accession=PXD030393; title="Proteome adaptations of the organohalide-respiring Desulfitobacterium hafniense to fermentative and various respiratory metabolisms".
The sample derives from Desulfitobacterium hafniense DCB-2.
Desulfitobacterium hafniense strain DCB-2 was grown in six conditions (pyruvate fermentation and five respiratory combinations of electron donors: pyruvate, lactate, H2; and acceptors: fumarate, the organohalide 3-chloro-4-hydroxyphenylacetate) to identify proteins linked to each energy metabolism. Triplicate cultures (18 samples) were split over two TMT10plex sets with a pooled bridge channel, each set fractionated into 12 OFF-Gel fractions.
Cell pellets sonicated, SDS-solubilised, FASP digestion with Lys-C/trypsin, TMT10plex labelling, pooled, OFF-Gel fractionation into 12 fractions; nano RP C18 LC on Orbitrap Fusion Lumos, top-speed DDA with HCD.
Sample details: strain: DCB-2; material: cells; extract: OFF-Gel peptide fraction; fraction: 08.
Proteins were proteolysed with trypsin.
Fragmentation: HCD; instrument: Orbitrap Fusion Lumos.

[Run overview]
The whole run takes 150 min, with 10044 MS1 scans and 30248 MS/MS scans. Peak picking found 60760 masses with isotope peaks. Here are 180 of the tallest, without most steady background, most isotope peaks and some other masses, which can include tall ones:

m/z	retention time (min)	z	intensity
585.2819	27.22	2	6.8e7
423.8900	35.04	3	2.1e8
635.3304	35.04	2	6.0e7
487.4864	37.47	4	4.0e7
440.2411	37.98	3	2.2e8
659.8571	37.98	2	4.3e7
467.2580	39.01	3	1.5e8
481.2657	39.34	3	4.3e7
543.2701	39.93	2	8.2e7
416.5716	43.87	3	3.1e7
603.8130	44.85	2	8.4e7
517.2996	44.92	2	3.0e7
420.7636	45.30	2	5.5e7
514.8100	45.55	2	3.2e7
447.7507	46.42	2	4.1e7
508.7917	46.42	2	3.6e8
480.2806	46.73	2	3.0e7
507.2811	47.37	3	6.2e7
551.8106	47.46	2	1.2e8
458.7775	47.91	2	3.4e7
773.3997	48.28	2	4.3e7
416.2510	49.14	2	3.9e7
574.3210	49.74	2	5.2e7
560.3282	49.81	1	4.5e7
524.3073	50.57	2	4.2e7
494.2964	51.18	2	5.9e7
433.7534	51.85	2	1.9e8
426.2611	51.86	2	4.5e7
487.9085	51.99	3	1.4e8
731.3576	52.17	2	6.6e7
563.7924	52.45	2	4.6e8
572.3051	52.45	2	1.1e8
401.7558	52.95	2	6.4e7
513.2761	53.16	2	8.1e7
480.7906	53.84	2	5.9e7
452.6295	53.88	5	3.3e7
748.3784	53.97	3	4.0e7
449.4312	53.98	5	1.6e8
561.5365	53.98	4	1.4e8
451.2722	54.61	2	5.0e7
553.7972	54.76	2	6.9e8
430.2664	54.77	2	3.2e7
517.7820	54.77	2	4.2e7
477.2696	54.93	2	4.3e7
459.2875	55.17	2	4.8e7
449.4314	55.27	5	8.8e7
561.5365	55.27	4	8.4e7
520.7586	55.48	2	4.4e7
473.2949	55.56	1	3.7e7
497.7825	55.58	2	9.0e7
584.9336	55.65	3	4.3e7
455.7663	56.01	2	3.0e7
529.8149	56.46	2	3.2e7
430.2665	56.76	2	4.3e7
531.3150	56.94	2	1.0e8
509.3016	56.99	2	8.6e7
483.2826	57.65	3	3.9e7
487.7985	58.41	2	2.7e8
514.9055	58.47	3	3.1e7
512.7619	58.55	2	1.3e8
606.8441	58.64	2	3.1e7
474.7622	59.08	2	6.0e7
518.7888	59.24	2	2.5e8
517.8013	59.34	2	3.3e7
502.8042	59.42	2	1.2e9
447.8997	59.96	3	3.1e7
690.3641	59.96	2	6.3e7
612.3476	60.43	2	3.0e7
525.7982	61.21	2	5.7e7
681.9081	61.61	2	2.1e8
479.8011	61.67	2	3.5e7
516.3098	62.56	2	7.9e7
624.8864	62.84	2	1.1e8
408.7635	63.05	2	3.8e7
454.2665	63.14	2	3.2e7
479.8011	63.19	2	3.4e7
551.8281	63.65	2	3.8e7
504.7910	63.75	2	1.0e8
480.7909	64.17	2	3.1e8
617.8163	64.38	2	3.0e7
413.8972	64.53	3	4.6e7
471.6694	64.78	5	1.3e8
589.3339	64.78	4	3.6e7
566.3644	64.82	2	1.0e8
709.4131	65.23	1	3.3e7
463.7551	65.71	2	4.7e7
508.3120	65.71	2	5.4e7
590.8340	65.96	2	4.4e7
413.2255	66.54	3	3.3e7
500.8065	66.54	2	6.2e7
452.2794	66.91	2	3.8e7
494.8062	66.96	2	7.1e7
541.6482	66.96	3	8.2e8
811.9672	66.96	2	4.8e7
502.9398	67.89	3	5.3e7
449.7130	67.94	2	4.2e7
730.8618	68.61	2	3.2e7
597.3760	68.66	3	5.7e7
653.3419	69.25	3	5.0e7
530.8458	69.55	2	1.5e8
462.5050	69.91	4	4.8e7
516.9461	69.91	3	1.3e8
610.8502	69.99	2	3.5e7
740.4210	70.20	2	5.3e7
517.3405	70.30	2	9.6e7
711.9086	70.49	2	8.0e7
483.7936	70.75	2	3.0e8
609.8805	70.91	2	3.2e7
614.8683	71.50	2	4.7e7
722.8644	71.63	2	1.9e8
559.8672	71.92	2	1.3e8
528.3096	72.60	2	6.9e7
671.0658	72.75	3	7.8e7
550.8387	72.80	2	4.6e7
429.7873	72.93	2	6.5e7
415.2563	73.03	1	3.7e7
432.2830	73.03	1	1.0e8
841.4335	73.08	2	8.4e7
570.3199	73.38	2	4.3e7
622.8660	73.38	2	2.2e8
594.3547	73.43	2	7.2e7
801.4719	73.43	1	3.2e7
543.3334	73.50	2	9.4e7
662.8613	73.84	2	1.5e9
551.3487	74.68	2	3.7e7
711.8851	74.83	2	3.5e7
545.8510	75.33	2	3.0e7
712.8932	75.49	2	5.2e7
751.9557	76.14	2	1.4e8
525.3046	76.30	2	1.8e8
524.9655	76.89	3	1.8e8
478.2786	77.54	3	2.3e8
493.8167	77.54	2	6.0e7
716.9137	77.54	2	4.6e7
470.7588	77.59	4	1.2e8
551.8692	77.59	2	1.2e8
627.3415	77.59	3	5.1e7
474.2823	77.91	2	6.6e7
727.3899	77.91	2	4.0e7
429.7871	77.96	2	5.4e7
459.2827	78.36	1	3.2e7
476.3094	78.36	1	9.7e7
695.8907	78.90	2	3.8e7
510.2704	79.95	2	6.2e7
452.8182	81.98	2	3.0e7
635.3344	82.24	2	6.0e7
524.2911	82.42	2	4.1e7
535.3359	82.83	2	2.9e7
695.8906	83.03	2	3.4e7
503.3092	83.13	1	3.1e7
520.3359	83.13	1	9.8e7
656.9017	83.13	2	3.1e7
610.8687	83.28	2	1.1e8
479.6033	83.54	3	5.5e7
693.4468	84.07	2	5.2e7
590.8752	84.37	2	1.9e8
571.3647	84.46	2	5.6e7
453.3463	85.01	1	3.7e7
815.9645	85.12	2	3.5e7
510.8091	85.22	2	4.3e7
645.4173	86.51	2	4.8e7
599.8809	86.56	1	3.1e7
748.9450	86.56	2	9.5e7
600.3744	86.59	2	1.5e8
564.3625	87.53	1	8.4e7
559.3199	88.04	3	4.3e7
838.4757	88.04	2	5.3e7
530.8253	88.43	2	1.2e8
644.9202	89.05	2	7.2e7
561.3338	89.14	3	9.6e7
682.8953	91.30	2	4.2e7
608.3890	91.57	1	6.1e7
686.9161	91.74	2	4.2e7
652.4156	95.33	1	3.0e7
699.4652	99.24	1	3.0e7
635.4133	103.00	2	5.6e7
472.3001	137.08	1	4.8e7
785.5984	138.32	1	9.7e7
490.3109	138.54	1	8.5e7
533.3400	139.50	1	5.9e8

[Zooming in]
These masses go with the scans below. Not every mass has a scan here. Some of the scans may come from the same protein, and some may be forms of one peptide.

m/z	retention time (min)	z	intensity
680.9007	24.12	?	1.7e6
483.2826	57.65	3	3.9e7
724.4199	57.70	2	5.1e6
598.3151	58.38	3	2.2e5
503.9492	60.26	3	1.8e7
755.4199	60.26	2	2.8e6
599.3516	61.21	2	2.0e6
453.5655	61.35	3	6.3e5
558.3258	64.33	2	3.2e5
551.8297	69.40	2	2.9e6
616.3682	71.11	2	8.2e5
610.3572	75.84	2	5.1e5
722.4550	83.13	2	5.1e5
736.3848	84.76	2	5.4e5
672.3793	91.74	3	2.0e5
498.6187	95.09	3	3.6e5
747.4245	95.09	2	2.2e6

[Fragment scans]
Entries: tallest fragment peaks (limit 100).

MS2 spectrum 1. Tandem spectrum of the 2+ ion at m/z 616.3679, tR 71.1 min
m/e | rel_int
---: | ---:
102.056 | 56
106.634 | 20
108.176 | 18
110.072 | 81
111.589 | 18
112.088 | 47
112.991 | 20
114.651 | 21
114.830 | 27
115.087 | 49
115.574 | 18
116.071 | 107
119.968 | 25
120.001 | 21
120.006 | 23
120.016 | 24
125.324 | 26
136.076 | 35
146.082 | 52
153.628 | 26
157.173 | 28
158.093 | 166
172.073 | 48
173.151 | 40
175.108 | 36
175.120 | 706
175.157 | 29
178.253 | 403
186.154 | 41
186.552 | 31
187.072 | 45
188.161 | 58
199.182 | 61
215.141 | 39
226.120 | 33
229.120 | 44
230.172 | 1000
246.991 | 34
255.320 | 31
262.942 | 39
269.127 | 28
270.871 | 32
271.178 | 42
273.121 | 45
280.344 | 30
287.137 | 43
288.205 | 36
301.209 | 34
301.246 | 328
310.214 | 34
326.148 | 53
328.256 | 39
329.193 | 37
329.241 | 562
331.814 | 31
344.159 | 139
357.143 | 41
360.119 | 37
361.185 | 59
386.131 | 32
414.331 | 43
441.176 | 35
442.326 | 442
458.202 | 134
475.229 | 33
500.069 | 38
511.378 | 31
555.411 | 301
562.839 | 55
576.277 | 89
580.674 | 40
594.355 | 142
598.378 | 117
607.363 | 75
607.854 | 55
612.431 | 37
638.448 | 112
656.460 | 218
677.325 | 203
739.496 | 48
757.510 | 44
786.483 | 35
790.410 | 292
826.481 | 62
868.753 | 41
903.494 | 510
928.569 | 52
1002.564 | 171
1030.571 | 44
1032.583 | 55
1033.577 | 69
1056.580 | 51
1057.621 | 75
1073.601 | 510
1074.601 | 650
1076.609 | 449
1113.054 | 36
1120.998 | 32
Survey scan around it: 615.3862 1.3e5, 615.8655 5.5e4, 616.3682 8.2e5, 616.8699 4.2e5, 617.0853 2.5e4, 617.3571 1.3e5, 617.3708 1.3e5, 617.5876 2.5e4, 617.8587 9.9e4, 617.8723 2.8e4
Assigned peaks: 175.120 (y1+ +R), 361.185 (y3+ +GE), 475.229 (y4+ +N), 576.277 (y5+ +T), 677.325 (y6+ +T), 790.410 (y7+ +L), 903.494 (y8+ +I), 329.241 (b1+ +[+229.1629]-V), 442.326 (b2+ +I), 555.411 (b3+ +L), 656.460 (b4+ +T), 757.510 (b5+ +T), 928.569 (b7+ +NG), 1057.621 (b8+ +E), 158.093 (y1-NH3+), 287.137 (y2-NH3+), 344.159 (y3-NH3+), 458.202 (y4-NH3+), 638.448 (b4-H2O+), 739.496 (b5-H2O+), 301.246 (a1+), 414.331 (a2+), 607.363 (prec-H2O++), 607.854 (prec-NH3++), 172.073 (NG internal), 187.072 (GE internal), 215.141 (LT internal), 273.121 (TNG internal), 102.056 (immonium E), 112.088 (immonium R-NH3), 230.172 (tag ion)
Peptide: [+229.1629]-VILTTNGER
Posterior probability: 0.99
Competing matches: n/a
From: ATPase associated with various cellular activities AAA_5 (Dhaf_4082, B8FT75)

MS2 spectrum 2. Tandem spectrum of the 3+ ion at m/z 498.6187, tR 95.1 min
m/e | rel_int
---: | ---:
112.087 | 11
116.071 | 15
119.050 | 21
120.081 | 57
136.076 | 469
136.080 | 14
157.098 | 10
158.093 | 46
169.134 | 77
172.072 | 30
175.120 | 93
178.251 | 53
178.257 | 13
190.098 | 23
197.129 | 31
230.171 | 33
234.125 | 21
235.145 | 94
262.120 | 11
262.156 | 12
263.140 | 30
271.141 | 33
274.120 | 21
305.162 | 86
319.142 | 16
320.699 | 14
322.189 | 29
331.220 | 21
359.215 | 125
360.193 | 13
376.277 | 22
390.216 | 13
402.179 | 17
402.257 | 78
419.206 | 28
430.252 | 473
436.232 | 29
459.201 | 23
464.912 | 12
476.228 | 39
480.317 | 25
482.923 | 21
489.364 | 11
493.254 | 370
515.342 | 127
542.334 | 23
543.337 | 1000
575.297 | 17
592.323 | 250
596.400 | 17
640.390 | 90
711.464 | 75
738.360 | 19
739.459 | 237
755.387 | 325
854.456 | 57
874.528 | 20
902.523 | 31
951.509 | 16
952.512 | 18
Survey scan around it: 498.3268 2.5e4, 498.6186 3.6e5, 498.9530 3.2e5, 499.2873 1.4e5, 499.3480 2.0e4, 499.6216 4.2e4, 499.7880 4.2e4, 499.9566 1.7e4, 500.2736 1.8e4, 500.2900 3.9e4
Assigned peaks: 175.120 (y1+ +R), 322.189 (y2+ +F), 436.232 (y3+ +N), 493.254 (y4+ +G), 592.323 (y5+ +V), 755.387 (y6+ +Y), 854.456 (y7+ +V), 951.509 (y8+ +P), 359.215 (b1+ +[+229.1629]-E), 430.252 (b2+ +A), 543.337 (b3+ +L), 640.390 (b4+ +P), 739.459 (b5+ +V), 902.523 (b6+ +Y), 158.093 (y1-NH3+), 305.162 (y2-NH3+), 419.206 (y3-NH3+), 476.228 (y4-NH3+), 575.297 (y5-NH3+), 738.360 (y6-NH3+), 331.220 (a1+), 402.257 (a2+), 515.342 (a3+), 711.464 (a5+), 874.528 (a6+), 157.098 (VG internal), 169.134 (PV-CO internal), 172.072 (GN internal), 197.129 (PV internal), 234.125 (NF-CO internal), 235.145 (VY-CO internal), 262.120 (NF internal), 263.140 (VY internal), 271.141 (VGN internal), 319.142 (GNF internal), 360.193 (PVY internal), 112.087 (immonium R-NH3), 120.081 (immonium F), 136.076 (immonium Y), 230.171 (tag ion), 952.512 (y8+ M+1)
Peptide: [+229.1629]-EALPVYVGNFR
Posterior probability: 0.99
Competing matches: n/a
From: Flagellar motor switch protein FliM (Dhaf_4143, B8FTQ9)

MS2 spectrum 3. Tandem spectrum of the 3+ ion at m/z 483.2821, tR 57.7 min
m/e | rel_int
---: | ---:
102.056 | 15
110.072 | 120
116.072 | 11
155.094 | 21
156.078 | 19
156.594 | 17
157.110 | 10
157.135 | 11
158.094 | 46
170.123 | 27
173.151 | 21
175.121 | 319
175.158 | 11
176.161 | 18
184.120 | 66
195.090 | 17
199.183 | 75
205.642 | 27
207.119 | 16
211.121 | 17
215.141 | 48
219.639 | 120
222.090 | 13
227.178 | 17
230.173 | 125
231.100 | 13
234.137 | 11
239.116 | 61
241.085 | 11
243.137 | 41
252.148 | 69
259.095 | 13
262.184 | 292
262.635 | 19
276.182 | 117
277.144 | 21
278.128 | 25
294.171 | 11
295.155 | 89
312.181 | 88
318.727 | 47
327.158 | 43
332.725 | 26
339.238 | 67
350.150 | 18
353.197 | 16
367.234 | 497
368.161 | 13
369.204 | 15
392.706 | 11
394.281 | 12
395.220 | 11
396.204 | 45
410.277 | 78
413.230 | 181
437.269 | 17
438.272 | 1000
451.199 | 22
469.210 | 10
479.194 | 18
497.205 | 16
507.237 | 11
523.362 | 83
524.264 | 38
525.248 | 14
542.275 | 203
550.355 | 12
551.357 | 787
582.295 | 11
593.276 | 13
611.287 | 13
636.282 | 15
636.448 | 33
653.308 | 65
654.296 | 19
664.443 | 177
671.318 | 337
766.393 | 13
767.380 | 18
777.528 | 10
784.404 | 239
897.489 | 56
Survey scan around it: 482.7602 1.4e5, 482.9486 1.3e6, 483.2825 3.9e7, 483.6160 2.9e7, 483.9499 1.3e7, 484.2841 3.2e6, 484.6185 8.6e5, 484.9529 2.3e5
Assigned peaks: 175.121 (y1+ +R), 312.181 (y2+ +H), 156.594 (y2++), 413.230 (y3+ +T), 207.119 (y3++), 542.275 (y4+ +E), 671.318 (y5+ +E), 784.404 (y6+ +I), 392.706 (y6++), 897.489 (y7+ +I), 367.234 (b1+ +[+229.1629]-H), 184.120 (b1++), 438.272 (b2+ +A), 219.639 (b2++), 551.357 (b3+ +L), 276.182 (b3++), 664.443 (b4+ +I), 332.725 (b4++), 777.528 (b5+ +I), 157.110 (y1-H2O+), 158.094 (y1-NH3+), 294.171 (y2-H2O+), 295.155 (y2-NH3+), 395.220 (y3-H2O+), 396.204 (y3-NH3+), 524.264 (y4-H2O+), 525.248 (y4-NH3+), 262.635 (y4-H2O++), 653.308 (y5-H2O+), 654.296 (y5-NH3+), 327.158 (y5-H2O++), 766.393 (y6-H2O+), 767.380 (y6-NH3+), 339.238 (a1+), 410.277 (a2+), 523.362 (a3+), 636.448 (a4+), 199.183 (LI-CO internal), 211.121 (TH-CO internal), 215.141 (IE-CO internal), 227.178 (LI internal), 231.100 (ET internal), 239.116 (TH internal), 241.085 (EE-H2O internal), 243.137 (IE internal), 259.095 (EE internal), 350.150 (ETH-H2O internal), 368.161 (ETH internal), 497.205 (EETH internal), 102.056 (immonium E), 110.072 (immonium H), 230.173 (tag ion)
Peptide: [+229.1629]-HALIIEETHR
Posterior probability: 0.99
Competing matches: n/a
From: Formylmethanofuran dehydrogenase subunit E region (Dhaf_2992, B8FYU2)

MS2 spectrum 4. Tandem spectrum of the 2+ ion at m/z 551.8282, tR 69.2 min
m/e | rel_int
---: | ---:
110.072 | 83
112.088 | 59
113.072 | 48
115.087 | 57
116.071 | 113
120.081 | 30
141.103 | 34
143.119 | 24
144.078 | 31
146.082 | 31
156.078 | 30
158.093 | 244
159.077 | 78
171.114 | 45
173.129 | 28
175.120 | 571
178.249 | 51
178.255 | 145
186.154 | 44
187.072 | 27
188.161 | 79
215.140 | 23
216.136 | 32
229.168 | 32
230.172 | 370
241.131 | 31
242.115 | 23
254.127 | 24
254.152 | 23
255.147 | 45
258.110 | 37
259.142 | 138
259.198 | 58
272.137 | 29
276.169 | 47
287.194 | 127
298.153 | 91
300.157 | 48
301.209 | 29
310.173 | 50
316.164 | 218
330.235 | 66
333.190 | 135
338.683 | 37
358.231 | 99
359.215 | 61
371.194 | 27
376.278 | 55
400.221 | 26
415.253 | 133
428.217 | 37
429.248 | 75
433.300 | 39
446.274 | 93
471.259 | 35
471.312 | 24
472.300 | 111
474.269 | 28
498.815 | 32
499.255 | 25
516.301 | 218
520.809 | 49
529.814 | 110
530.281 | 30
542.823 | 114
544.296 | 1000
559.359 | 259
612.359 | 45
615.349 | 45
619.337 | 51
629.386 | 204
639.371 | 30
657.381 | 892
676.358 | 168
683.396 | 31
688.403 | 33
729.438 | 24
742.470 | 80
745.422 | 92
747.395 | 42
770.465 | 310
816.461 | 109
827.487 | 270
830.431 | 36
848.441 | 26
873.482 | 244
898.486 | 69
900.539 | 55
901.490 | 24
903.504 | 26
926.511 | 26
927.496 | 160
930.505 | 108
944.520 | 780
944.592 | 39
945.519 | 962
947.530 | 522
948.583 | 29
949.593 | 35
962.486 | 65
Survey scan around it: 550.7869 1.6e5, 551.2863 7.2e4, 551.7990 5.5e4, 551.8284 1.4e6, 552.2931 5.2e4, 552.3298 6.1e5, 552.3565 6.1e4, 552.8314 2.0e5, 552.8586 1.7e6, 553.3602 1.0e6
Assigned peaks: 175.120 (y1+ +R), 276.169 (y2+ +T), 333.190 (y3+ +G), 446.274 (y4+ +L), 559.359 (y5+ +L), 688.403 (y6+ +E), 745.422 (y7+ +G), 816.461 (y8+ +A), 287.194 (b1+ +[+229.1629]-G), 358.231 (b2+ +A), 415.253 (b3+ +G), 544.296 (b4+ +E), 657.381 (b5+ +L), 770.465 (b6+ +L), 827.487 (b7+ +G), 158.093 (y1-NH3+), 259.142 (y2-NH3+), 316.164 (y3-NH3+), 429.248 (y4-NH3+), 400.221 (y8-NH3++), 639.371 (b5-H2O+), 259.198 (a1+), 330.235 (a2+), 516.301 (a4+), 629.386 (a5+), 742.470 (a6+), 542.823 (prec-H2O++), 143.119 (LG-CO internal), 159.077 (GT internal), 171.114 (LG internal), 187.072 (GE internal), 258.110 (AGE internal), 300.157 (GEL internal), 371.194 (AGEL internal), 112.088 (immonium R-NH3), 230.172 (tag ion)
Peptide: [+229.1629]-GAGELLGTR
Posterior probability: 0.99
Competing matches: n/a
From: ATP-dependent DNA helicase RecG (Dhaf_3834, B8FS62)

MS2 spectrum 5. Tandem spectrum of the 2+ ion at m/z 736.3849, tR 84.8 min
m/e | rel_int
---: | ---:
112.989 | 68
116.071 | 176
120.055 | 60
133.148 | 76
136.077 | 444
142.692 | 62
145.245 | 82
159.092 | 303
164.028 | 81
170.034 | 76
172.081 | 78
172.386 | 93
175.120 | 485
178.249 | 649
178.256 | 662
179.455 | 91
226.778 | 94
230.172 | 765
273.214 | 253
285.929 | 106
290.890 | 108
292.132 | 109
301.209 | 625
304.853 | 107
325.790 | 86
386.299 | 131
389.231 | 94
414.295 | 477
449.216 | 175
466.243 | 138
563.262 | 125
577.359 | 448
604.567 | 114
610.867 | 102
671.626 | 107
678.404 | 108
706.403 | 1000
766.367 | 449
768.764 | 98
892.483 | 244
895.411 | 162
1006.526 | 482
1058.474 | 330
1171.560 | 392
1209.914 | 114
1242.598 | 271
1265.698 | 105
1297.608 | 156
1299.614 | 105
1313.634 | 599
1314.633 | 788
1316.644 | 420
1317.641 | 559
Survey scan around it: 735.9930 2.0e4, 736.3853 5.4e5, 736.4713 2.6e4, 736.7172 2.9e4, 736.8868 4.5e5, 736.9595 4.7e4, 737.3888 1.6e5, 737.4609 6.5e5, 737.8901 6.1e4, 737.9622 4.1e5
Assigned peaks: 175.120 (y1+ +R), 466.243 (y3+ +YQ), 766.367 (y5+ +WN), 895.411 (y6+ +E), 1058.474 (y7+ +Y), 1171.560 (y8+ +L), 301.209 (b1+ +[+229.1629]-A), 414.295 (b2+ +L), 577.359 (b3+ +Y), 706.403 (b4+ +E), 892.483 (b5+ +W), 1006.526 (b6+ +N), 449.216 (y3-NH3+), 563.262 (y4-NH3+), 273.214 (a1+), 386.299 (a2+), 678.404 (a4+), 292.132 (YQ internal), 136.077 (immonium Y), 159.092 (immonium W), 230.172 (tag ion)
Peptide: [+229.1629]-ALYEWNYQR
Posterior probability: 0.99
Competing matches: n/a
From: ATPase associated with various cellular activities AAA_5 (Dhaf_4082, B8FT75)

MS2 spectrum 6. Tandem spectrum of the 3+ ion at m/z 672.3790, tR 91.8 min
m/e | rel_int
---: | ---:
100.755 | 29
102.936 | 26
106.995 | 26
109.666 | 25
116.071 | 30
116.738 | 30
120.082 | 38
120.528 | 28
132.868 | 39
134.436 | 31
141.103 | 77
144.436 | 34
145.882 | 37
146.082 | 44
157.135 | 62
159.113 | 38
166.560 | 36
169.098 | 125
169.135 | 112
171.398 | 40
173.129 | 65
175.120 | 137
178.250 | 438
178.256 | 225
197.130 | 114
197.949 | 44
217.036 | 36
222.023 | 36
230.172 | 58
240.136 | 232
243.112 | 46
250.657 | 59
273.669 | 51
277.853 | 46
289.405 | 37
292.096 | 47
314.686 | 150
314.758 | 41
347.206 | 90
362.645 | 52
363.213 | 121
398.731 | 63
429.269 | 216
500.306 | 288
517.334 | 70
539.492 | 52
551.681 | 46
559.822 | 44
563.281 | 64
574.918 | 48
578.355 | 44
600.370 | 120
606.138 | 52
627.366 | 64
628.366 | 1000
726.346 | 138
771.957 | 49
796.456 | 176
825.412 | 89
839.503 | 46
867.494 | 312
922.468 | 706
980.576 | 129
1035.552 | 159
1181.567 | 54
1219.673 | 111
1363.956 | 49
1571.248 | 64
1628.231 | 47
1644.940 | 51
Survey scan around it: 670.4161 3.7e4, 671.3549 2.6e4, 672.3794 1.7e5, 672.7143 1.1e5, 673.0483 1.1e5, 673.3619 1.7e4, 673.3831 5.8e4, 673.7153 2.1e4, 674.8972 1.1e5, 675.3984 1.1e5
Assigned peaks: 175.120 (y1+ +R), 347.206 (y3+ +TA), 563.281 (y5+ +SE), 726.346 (y6+ +Y), 825.412 (y7+ +V), 922.468 (y8+ +P), 1035.552 (y9+ +L), 1219.673 (y11+ +AI), 429.269 (b3+ +[+229.1629]-AGA), 500.306 (b4+ +A), 628.366 (b5+ +Q), 796.456 (b7+ +PA), 867.494 (b8+ +A), 980.576 (b9+ +I), 600.370 (a5+), 839.503 (a8+), 141.103 (PA-CO internal), 169.098 (PA internal), 169.135 (PV-CO internal), 197.130 (PV internal), 240.136 (PAA internal), 230.172 (tag ion)
Peptide: [+229.1629]-AGAAQPAAILPVYSETAR
Posterior probability: 0.99
Competing matches: n/a
From: ATP-dependent DNA helicase RecG (Dhaf_3834, B8FS62)

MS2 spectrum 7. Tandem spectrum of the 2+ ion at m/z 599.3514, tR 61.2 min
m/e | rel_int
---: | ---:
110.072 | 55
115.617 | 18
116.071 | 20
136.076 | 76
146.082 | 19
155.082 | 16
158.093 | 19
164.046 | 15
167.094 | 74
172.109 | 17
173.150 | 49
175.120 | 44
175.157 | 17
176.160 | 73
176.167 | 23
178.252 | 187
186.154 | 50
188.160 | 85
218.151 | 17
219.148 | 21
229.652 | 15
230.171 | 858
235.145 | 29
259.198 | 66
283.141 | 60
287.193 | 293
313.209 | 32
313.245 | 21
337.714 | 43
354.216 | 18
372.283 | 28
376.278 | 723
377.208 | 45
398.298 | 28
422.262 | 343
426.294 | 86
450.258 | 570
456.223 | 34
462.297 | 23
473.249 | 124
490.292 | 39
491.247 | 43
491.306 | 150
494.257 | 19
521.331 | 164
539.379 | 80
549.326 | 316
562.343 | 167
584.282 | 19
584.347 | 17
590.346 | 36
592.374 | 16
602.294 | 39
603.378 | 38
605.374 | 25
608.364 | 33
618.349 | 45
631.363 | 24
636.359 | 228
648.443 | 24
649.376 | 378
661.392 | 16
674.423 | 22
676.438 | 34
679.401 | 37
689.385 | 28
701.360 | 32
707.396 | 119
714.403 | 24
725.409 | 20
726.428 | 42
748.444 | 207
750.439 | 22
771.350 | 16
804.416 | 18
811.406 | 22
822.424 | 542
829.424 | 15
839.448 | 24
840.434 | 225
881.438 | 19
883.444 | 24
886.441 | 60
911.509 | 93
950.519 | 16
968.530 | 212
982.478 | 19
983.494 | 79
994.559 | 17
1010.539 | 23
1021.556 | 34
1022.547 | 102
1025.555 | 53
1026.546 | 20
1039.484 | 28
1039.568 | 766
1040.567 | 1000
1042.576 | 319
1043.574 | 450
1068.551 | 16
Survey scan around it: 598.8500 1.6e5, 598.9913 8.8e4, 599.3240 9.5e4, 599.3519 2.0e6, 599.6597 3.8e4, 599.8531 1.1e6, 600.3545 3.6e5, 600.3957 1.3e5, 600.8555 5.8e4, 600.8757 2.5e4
Assigned peaks: 376.278 (y1+ +K[+229.1629]), 491.306 (y2+ +D), 562.343 (y3+ +A), 649.376 (y4+ +S), 748.444 (y5+ +V), 911.509 (y6+ +Y), 287.193 (b1+ +[+229.1629]-G), 450.258 (b2+ +Y), 549.326 (b3+ +V), 636.359 (b4+ +S), 707.396 (b5+ +A), 822.424 (b6+ +D), 631.363 (y4-H2O+), 618.349 (b4-H2O+), 689.385 (b5-H2O+), 804.416 (b6-H2O+), 259.198 (a1+), 422.262 (a2+), 521.331 (a3+), 608.364 (a4+), 679.401 (a5+), 590.346 (prec-H2O++), 136.076 (immonium Y), 230.171 (tag ion)
Peptide: [+229.1629]-GYVSADK[+229.1629]
Posterior probability: 0.99
Competing matches: n/a
From: DNA-directed RNA polymerase subunit alpha (rpoA, B8G1Z4)

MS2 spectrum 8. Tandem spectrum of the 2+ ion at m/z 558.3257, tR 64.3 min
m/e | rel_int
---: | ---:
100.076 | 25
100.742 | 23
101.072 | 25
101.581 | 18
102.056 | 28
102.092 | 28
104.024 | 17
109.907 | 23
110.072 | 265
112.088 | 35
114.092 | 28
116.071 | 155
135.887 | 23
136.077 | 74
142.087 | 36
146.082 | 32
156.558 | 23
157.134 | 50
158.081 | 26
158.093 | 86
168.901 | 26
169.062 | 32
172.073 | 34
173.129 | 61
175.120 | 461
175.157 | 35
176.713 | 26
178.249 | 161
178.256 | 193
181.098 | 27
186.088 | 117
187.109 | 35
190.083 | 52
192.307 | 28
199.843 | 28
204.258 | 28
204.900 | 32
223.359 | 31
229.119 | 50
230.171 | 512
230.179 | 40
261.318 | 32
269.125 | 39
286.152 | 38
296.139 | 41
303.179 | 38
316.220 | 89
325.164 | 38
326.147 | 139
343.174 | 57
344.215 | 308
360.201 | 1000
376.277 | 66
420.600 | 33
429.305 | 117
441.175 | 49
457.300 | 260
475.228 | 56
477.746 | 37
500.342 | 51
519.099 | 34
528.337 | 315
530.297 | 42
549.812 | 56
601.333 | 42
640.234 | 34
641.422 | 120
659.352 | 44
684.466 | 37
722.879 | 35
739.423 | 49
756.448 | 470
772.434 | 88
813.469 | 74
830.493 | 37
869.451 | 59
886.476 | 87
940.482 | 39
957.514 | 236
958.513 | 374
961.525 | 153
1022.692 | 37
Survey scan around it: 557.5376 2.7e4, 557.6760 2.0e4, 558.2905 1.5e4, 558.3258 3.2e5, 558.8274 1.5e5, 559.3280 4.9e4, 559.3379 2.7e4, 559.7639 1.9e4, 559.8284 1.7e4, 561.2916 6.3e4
Assigned peaks: 175.120 (y1+ +R), 303.179 (y2+ +Q), 360.201 (y3+ +G), 475.228 (y4+ +N[+0.9840]), 659.352 (y6+ +AL), 772.434 (y7+ +L), 344.215 (b1+ +[+229.1629]-N), 457.300 (b2+ +L), 528.337 (b3+ +A), 641.422 (b4+ +L), 756.448 (b5+ +N[+0.9840]), 813.469 (b6+ +G), 158.093 (y1-NH3+), 286.152 (y2-NH3+), 343.174 (y3-NH3+), 739.423 (b5-NH3+), 316.220 (a1+), 429.305 (a2+), 500.342 (a3+), 549.812 (prec-NH3++), 186.088 (GQ internal), 229.119 (LN[+0.9840] internal), 101.072 (immonium Q), 112.088 (immonium R-NH3), 230.171 (tag ion)
Peptide: [+229.1629]-NLALN[+0.9840]GQR
Posterior probability: 0.99
Competing matches: n/a
From: Orn/Lys/Arg decarboxylase major region (Dhaf_0181, B8FZG6)

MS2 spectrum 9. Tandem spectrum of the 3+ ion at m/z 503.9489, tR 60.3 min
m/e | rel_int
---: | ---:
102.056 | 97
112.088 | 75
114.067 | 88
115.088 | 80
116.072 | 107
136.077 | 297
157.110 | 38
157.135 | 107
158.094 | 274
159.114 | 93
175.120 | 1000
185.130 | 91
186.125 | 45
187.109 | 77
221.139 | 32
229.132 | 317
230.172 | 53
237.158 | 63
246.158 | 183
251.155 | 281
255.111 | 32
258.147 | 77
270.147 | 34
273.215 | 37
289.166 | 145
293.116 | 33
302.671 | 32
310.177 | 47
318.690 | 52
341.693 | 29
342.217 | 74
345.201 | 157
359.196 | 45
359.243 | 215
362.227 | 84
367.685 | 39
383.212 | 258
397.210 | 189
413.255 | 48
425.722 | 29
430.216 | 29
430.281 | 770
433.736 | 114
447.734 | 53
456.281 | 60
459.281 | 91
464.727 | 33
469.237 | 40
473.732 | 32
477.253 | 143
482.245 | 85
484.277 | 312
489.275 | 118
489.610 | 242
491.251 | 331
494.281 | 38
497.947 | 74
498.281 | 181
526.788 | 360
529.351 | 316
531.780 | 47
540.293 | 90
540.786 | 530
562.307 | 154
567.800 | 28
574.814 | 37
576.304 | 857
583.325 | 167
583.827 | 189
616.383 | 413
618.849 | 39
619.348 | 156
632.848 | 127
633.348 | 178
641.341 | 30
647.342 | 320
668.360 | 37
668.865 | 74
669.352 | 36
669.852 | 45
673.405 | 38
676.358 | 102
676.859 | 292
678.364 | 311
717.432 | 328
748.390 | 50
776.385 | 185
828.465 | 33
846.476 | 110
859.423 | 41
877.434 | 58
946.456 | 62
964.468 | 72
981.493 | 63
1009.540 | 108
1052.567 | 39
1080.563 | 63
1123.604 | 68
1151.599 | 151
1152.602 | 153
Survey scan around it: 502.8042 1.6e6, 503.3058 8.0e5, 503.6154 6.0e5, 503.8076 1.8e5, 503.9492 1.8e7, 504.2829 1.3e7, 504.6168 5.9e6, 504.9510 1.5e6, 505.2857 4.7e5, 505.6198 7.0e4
Assigned peaks: 175.120 (y1+ +R), 246.158 (y2+ +A), 359.243 (y3+ +I), 430.281 (y4+ +A), 529.351 (y5+ +V), 616.383 (y6+ +S), 717.432 (y7+ +T), 846.476 (y8+ +E), 1009.540 (y9+ +Y), 583.325 (y10++ +R), 345.201 (b1+ +[+229.1629]-D), 251.155 (b2++ +R), 397.210 (b4++ +YE), 447.734 (b5++ +T), 981.493 (b6+ +S), 491.251 (b6++), 1080.563 (b7+ +V), 540.786 (b7++), 1151.599 (b8+ +A), 576.304 (b8++), 632.848 (b9++ +I), 668.360 (b10++ +A), 157.110 (y1-H2O+), 158.094 (y1-NH3+), 229.132 (y2-NH3+), 342.217 (y3-NH3+), 413.255 (y4-NH3+), 828.465 (y8-H2O+), 574.814 (y10-NH3++), 484.277 (b2-NH3+), 647.342 (b3-NH3+), 776.385 (b4-NH3+), 877.434 (b5-NH3+), 964.468 (b6-NH3+), 482.245 (b6-H2O++), 531.780 (b7-H2O++), 1052.567 (a7+), 1123.604 (a8+), 497.947 (prec-H2O+++), 157.135 (AI-CO internal), 159.114 (SV-CO internal), 185.130 (AI internal), 187.109 (SV internal), 258.147 (SVA internal), 293.116 (YE internal), 359.196 (TSVA internal), 102.056 (immonium E), 112.088 (immonium R-NH3), 136.077 (immonium Y), 230.172 (tag ion), 583.827 (y10++ M+1), 633.348 (b9++ M+1), 1152.602 (b8+ M+1)
Peptide: [+229.1629]-DRYETSVAIAR
Posterior probability: 0.99
Competing matches: n/a
From: Ig domain protein group 2 domain protein (Dhaf_4476, B8FWI0)

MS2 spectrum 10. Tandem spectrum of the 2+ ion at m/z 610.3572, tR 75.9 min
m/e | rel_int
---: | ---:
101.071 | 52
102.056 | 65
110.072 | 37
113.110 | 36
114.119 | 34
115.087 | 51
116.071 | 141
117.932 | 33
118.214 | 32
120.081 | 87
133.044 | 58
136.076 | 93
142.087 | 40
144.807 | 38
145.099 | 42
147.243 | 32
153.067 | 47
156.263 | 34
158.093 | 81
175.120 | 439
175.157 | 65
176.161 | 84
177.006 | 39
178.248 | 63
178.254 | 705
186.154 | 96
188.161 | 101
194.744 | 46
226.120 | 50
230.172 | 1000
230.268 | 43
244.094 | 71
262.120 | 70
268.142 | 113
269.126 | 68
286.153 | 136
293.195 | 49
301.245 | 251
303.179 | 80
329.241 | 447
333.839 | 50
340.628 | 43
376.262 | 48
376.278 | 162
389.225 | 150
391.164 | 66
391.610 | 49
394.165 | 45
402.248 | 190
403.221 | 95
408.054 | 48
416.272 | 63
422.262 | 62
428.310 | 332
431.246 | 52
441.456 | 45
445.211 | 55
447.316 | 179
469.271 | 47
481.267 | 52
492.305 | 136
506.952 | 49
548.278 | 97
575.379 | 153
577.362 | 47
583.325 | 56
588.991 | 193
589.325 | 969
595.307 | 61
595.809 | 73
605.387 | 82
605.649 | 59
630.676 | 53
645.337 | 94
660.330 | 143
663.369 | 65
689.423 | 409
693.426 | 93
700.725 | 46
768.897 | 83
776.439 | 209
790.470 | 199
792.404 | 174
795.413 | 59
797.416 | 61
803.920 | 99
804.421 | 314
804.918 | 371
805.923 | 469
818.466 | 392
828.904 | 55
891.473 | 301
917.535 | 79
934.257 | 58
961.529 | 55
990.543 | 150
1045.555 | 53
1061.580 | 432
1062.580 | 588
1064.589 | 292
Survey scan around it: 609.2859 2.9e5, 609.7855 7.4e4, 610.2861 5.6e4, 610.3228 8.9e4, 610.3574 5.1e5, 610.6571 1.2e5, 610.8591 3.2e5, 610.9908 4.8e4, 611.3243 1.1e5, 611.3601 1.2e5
Assigned peaks: 175.120 (y1+ +R), 303.179 (y2+ +Q), 402.248 (y3+ +V), 645.337 (y5+ +NE), 792.404 (y6+ +F), 891.473 (y7+ +V), 329.241 (b1+ +[+229.1629]-V), 428.310 (b2+ +V), 575.379 (b3+ +F), 689.423 (b4+ +N), 818.466 (b5+ +E), 917.535 (b6+ +V), 158.093 (y1-NH3+), 286.153 (y2-NH3+), 301.245 (a1+), 790.470 (a5+), 391.164 (FNE internal), 101.071 (immonium Q), 102.056 (immonium E), 120.081 (immonium F), 230.172 (tag ion)
Peptide: [+229.1629]-VVFNEVQR
Posterior probability: 0.99
Competing matches: n/a
From: 2-hydroxyglutaryl-CoA dehydratase D-component (Dhaf_4399, B8FVK2)

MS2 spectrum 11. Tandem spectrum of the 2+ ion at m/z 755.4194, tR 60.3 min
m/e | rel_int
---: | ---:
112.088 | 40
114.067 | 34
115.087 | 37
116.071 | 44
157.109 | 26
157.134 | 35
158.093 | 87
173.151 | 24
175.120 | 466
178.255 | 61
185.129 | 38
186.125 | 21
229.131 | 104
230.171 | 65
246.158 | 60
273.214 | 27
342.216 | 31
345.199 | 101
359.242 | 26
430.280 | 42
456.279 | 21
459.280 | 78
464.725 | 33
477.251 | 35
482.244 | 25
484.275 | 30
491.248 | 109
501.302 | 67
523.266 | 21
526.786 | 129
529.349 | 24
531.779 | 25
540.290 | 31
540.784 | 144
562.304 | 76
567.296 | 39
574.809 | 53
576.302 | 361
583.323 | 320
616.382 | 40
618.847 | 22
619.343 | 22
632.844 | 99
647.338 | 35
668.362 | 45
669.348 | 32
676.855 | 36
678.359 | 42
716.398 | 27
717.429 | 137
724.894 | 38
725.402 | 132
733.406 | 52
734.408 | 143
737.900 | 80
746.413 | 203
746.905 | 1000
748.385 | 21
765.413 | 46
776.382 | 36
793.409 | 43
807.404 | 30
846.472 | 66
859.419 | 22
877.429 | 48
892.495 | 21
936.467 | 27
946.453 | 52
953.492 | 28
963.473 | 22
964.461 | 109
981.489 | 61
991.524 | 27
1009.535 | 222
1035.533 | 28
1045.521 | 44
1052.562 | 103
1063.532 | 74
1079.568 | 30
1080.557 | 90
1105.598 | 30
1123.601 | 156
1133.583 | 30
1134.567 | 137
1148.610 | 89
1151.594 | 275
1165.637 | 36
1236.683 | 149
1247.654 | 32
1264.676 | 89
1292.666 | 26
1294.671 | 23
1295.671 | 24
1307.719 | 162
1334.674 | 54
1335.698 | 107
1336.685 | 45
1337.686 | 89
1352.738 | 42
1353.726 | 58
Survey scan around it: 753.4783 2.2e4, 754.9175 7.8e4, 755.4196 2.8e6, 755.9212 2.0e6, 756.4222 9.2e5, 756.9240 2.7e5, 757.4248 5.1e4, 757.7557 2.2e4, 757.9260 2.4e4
The same neutral mass as scan 9, at another charge and at about the same time. The peaks in common include scan 9's y3+, y4+, y5+, y6+, y7+, y8+, y9+ and y10++.
Assigned peaks: 175.120 (y1+ +R), 246.158 (y2+ +A), 359.242 (y3+ +I), 430.280 (y4+ +A), 529.349 (y5+ +V), 616.382 (y6+ +S), 717.429 (y7+ +T), 846.472 (y8+ +E), 1009.535 (y9+ +Y), 1165.637 (y10+ +R), 583.323 (y10++), 345.199 (b1+ +[+229.1629]-D), 501.302 (b2+ +R), 793.409 (b4+ +YE), 981.489 (b6+ +TS), 491.248 (b6++), 1080.557 (b7+ +V), 540.784 (b7++), 1151.594 (b8+ +A), 576.302 (b8++), 1264.676 (b9+ +I), 632.844 (b9++), 668.362 (b10++ +A), 157.109 (y1-H2O+), 158.093 (y1-NH3+), 229.131 (y2-NH3+), 342.216 (y3-NH3+), 991.524 (y9-H2O+), 1148.610 (y10-NH3+), 574.809 (y10-NH3++), 484.275 (b2-NH3+), 647.338 (b3-NH3+), 776.382 (b4-NH3+), 877.429 (b5-NH3+), 963.473 (b6-H2O+), 964.461 (b6-NH3+), 482.244 (b6-H2O++), 1063.532 (b7-NH3+), 531.779 (b7-H2O++), 1133.583 (b8-H2O+), 1134.567 (b8-NH3+), 567.296 (b8-H2O++), 1247.654 (b9-NH3+), 765.413 (a4+), 953.492 (a6+), 1052.562 (a7+), 1123.601 (a8+), 1236.683 (a9+), 746.413 (prec-H2O++), 746.905 (prec-NH3++), 157.134 (AI-CO internal), 185.129 (AI internal), 112.088 (immonium R-NH3), 230.171 (tag ion)
Peptide: [+229.1629]-DRYETSVAIAR
Posterior probability: 0.99
Competing matches: n/a
From: Ig domain protein group 2 domain protein (Dhaf_4476, B8FWI0)

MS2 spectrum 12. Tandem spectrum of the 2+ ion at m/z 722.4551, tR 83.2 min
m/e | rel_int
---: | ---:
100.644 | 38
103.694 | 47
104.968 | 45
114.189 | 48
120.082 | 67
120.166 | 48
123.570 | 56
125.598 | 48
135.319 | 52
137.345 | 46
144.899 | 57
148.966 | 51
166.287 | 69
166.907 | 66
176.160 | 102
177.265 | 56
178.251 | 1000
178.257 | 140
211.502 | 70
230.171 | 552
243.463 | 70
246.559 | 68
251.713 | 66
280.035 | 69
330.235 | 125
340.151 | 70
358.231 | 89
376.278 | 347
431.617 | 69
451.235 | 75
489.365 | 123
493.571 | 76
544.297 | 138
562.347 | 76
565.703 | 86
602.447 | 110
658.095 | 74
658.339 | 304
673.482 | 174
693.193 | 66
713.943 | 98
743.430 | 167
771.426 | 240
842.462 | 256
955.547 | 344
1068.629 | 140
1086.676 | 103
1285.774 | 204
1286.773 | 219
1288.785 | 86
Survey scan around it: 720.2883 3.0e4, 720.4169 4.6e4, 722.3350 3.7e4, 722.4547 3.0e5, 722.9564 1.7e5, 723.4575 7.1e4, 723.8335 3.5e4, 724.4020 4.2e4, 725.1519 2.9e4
Assigned peaks: 376.278 (y1+ +K[+229.1629]), 489.365 (y2+ +I), 602.447 (y3+ +L), 673.482 (y4+ +A), 1086.676 (y8+), 358.231 (b1+ +[+229.1629]-Q), 544.297 (b3+ +GE), 658.339 (b4+ +N), 771.426 (b5+ +I), 842.462 (b6+ +A), 955.547 (b7+ +L), 1068.629 (b8+ +I), 330.235 (a1+), 743.430 (a5+), 713.943 (prec-NH3++), 230.171 (tag ion)
Peptide: [+229.1629]-QGENIALIK[+229.1629]
Posterior probability: 0.99
Competing matches: n/a
From: Large ribosomal subunit assembly factor BipA (bipA, B8FWE0)

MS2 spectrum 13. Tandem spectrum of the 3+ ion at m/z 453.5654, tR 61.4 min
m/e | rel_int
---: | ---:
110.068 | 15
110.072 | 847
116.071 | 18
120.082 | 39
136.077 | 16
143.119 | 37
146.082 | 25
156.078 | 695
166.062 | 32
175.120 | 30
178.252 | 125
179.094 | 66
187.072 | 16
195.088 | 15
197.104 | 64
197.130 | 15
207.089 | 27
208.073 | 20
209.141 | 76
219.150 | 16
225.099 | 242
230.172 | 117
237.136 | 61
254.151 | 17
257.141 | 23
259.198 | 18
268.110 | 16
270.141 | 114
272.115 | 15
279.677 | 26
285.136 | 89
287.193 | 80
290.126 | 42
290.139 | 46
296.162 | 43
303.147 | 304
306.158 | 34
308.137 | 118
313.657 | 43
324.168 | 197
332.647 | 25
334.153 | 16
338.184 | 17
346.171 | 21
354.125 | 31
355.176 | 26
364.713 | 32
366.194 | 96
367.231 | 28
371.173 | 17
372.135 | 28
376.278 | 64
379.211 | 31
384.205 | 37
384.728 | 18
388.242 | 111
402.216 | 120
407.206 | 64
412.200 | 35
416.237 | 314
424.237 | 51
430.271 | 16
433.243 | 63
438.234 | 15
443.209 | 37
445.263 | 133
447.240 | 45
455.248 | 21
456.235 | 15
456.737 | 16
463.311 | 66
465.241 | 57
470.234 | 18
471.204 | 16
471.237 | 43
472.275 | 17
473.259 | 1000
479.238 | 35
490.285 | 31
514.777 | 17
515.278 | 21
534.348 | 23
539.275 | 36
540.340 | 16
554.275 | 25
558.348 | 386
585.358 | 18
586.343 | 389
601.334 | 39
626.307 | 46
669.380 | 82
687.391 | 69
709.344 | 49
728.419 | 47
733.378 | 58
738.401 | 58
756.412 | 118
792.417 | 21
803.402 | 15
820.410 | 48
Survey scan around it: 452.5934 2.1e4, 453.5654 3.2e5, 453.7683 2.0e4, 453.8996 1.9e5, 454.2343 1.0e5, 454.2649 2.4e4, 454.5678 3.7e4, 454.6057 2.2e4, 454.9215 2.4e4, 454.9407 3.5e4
Assigned peaks: 156.078 (y1+ +H), 303.147 (y2+ +F), 402.216 (y3+ +V), 539.275 (y4+ +H), 270.141 (y4++), 626.307 (y5+ +S), 313.657 (y5++), 287.193 (b1+ +[+229.1629]-G), 416.237 (b2+ +E), 473.259 (b3+ +G), 586.343 (b4+ +I), 733.378 (b5+ +M[+15.9949]), 820.410 (b6+ +S), 479.238 (b7++ +H), 285.136 (y2-H2O+), 384.205 (y3-H2O+), 709.344 (y6-CH4SO+), 455.248 (b3-H2O+), 669.380 (b5-CH4SO+), 756.412 (b6-CH4SO+), 470.234 (b7-H2O++), 259.198 (a1+), 388.242 (a2+), 445.263 (a3+), 558.348 (a4+), 792.417 (a6+), 187.072 (EG internal), 197.104 (SH-CO internal), 207.089 (SH-H2O internal), 209.141 (HV-CO internal), 225.099 (SH internal), 237.136 (HV internal), 306.158 (SHV-H2O internal), 324.168 (SHV internal), 354.125 (M[+15.9949]SH-H2O internal), 372.135 (M[+15.9949]SH internal), 471.204 (M[+15.9949]SHV internal), 471.237 (SHVF internal), 110.072 (immonium H), 120.082 (immonium F), 230.172 (tag ion)
Peptide: [+229.1629]-GEGIM[+15.9949]SHVFH
Posterior probability: 0.99
Competing matches: n/a
From: Large ribosomal subunit assembly factor BipA (bipA, B8FWE0)

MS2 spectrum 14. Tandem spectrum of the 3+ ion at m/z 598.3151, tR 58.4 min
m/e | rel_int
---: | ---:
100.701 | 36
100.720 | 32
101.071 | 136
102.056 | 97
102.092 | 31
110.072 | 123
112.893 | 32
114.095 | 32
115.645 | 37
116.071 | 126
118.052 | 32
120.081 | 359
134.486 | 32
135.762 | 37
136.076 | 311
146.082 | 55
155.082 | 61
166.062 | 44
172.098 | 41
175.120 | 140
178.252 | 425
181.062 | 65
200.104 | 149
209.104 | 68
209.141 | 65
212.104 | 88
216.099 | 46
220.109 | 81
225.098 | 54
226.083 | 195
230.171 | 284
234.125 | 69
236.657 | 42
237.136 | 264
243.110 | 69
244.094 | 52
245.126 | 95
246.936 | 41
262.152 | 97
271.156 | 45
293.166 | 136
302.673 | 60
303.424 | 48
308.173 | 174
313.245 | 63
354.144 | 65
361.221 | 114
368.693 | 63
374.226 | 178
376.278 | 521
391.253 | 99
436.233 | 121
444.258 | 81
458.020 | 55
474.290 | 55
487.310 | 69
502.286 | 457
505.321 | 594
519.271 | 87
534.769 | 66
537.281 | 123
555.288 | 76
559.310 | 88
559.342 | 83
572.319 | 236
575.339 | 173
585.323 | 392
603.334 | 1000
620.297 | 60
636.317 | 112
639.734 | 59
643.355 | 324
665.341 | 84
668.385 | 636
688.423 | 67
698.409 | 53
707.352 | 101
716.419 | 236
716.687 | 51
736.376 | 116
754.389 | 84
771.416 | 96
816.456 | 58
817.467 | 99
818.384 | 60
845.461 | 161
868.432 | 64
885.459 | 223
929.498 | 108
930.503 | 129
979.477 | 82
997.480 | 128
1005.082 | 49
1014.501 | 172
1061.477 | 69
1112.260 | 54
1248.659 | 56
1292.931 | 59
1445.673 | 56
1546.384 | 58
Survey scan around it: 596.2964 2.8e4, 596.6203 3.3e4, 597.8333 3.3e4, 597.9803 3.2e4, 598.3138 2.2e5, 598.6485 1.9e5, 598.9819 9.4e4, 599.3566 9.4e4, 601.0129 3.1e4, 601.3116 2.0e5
Assigned peaks: 376.278 (y1+ +K[+229.1629]), 505.321 (y2+ +E), 668.385 (y3+ +Y), 929.498 (y5+ +NF), 237.136 (b2+ +VH), 308.173 (b3+ +A), 436.233 (b4+ +Q), 537.281 (b5+ +T), 665.341 (b6+ +Q), 736.376 (b7+ +A), 368.693 (b7++), 487.310 (y2-H2O+), 519.271 (b5-H2O+), 209.141 (a2+), 101.071 (immonium Q), 102.056 (immonium E), 110.072 (immonium H), 120.081 (immonium F), 136.076 (immonium Y), 230.171 (tag ion)
Peptide: VHAQTQAQNFYEK[+229.1629]
Posterior probability: 0.99
Competing matches: n/a
From: GCN5-related N-acetyltransferase (Dhaf_3245, B8G1L1)

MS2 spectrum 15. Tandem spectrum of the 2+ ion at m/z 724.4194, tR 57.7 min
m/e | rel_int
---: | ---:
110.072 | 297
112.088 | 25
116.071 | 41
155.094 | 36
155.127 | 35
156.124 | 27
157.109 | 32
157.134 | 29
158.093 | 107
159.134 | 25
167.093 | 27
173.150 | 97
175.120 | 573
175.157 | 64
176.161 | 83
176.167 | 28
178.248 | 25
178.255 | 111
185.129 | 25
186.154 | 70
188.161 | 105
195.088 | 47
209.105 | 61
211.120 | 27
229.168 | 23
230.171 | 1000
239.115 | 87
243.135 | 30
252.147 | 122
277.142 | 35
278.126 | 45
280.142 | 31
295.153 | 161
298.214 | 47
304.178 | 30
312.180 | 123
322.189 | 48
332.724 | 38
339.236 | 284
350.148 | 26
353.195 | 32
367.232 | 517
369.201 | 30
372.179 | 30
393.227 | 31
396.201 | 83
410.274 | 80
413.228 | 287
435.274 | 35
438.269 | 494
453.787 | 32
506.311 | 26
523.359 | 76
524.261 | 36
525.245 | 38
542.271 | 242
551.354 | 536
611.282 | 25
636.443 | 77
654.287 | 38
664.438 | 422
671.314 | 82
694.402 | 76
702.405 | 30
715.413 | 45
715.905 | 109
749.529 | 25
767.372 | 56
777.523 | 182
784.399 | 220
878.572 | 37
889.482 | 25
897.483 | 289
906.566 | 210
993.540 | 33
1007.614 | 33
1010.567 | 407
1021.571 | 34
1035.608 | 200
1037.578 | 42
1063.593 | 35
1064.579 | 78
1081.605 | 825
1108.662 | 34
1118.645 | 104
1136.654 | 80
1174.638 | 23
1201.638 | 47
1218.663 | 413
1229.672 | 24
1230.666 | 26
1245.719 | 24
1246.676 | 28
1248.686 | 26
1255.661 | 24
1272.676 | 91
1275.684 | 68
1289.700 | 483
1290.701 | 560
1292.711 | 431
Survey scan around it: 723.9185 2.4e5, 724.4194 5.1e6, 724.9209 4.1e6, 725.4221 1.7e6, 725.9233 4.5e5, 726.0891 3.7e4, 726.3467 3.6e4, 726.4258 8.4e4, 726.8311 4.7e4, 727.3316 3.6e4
The same neutral mass as scan 3, in a different charge state and at about the same time. The peaks in common include scan 3's b5+, y1+, y2+, y3+, y4+, y5+, y6+ and y7+.
Assigned peaks: 175.120 (y1+ +R), 312.180 (y2+ +H), 413.228 (y3+ +T), 542.271 (y4+ +E), 671.314 (y5+ +E), 784.399 (y6+ +I), 897.483 (y7+ +I), 1010.567 (y8+ +L), 1081.605 (y9+ +A), 367.232 (b1+ +[+229.1629]-H), 438.269 (b2+ +A), 551.354 (b3+ +L), 664.438 (b4+ +I), 777.523 (b5+ +I), 906.566 (b6+ +E), 453.787 (b6++), 1035.608 (b7+ +E), 1136.654 (b8+ +T), 157.109 (y1-H2O+), 158.093 (y1-NH3+), 295.153 (y2-NH3+), 396.201 (y3-NH3+), 524.261 (y4-H2O+), 525.245 (y4-NH3+), 654.287 (y5-NH3+), 767.372 (y6-NH3+), 993.540 (y8-NH3+), 1063.593 (y9-H2O+), 1064.579 (y9-NH3+), 1118.645 (b8-H2O+), 339.236 (a1+), 410.274 (a2+), 523.359 (a3+), 636.443 (a4+), 749.529 (a5+), 878.572 (a6+), 1007.614 (a7+), 1108.662 (a8+), 715.413 (prec-H2O++), 715.905 (prec-NH3++), 157.134 (AL-CO internal), 185.129 (AL internal), 211.120 (TH-CO internal), 239.115 (TH internal), 243.135 (IE internal), 298.214 (ALI internal), 372.179 (IEE internal), 110.072 (immonium H), 112.088 (immonium R-NH3), 230.171 (tag ion)
Peptide: [+229.1629]-HALIIEETHR
Posterior probability: 0.99
Competing matches: n/a
From: Formylmethanofuran dehydrogenase subunit E region (Dhaf_2992, B8FYU2)

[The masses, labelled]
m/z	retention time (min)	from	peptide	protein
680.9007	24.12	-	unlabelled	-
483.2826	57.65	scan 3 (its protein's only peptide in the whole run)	[+229.1629]-HALIIEETHR	Formylmethanofuran dehydrogenase subunit E region (B8FYU2) (rests on one peptide)
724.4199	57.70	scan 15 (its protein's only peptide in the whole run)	[+229.1629]-HALIIEETHR	Formylmethanofuran dehydrogenase subunit E region (B8FYU2) (rests on one peptide)
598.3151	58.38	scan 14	VHAQTQAQNFYEK[+229.1629]	GCN5-related N-acetyltransferase (B8G1L1)
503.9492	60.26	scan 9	[+229.1629]-DRYETSVAIAR	Ig domain protein group 2 domain protein (B8FWI0)
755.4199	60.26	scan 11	[+229.1629]-DRYETSVAIAR	Ig domain protein group 2 domain protein (B8FWI0)
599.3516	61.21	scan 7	[+229.1629]-GYVSADK[+229.1629]	rpoA
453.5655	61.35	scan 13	[+229.1629]-GEGIM[+15.9949]SHVFH	bipA
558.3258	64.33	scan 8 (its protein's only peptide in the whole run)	[+229.1629]-NLALN[+0.9840]GQR	Orn/Lys/Arg decarboxylase major region (B8FZG6) (rests on one peptide)
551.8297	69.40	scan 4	[+229.1629]-GAGELLGTR	ATP-dependent DNA helicase RecG (B8FS62)
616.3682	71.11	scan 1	[+229.1629]-VILTTNGER	ATPase associated with various cellular activities AAA_5 (B8FT75)
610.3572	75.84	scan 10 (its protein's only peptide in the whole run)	[+229.1629]-VVFNEVQR	2-hydroxyglutaryl-CoA dehydratase D-component (B8FVK2) (rests on one peptide)
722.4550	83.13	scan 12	[+229.1629]-QGENIALIK[+229.1629]	bipA
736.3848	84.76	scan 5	[+229.1629]-ALYEWNYQR	ATPase associated with various cellular activities AAA_5 (B8FT75)
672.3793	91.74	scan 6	[+229.1629]-AGAAQPAAILPVYSETAR	ATP-dependent DNA helicase RecG (B8FS62)
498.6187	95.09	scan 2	[+229.1629]-EALPVYVGNFR	Flagellar motor switch protein FliM (B8FTQ9)
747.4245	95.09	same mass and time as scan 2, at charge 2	[+229.1629]-EALPVYVGNFR	Flagellar motor switch protein FliM (B8FTQ9)

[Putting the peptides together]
- Scans 1 and 5: 2 peptides of ATPase associated with various cellular activities AAA_5 (Dhaf_4082, B8FT75). These scans cover residues 80-88 and 169-177 of its 294 residues.
- Scans 4 and 6: 2 peptides of ATP-dependent DNA helicase RecG (Dhaf_3834, B8FS62). These scans cover residues 268-285 and 742-750 of its 805 residues.
- Scans 12 and 13: 2 peptides of Large ribosomal subunit assembly factor BipA (bipA, B8FWE0). These scans cover residues 234-242 and 462-471 of its 610 residues.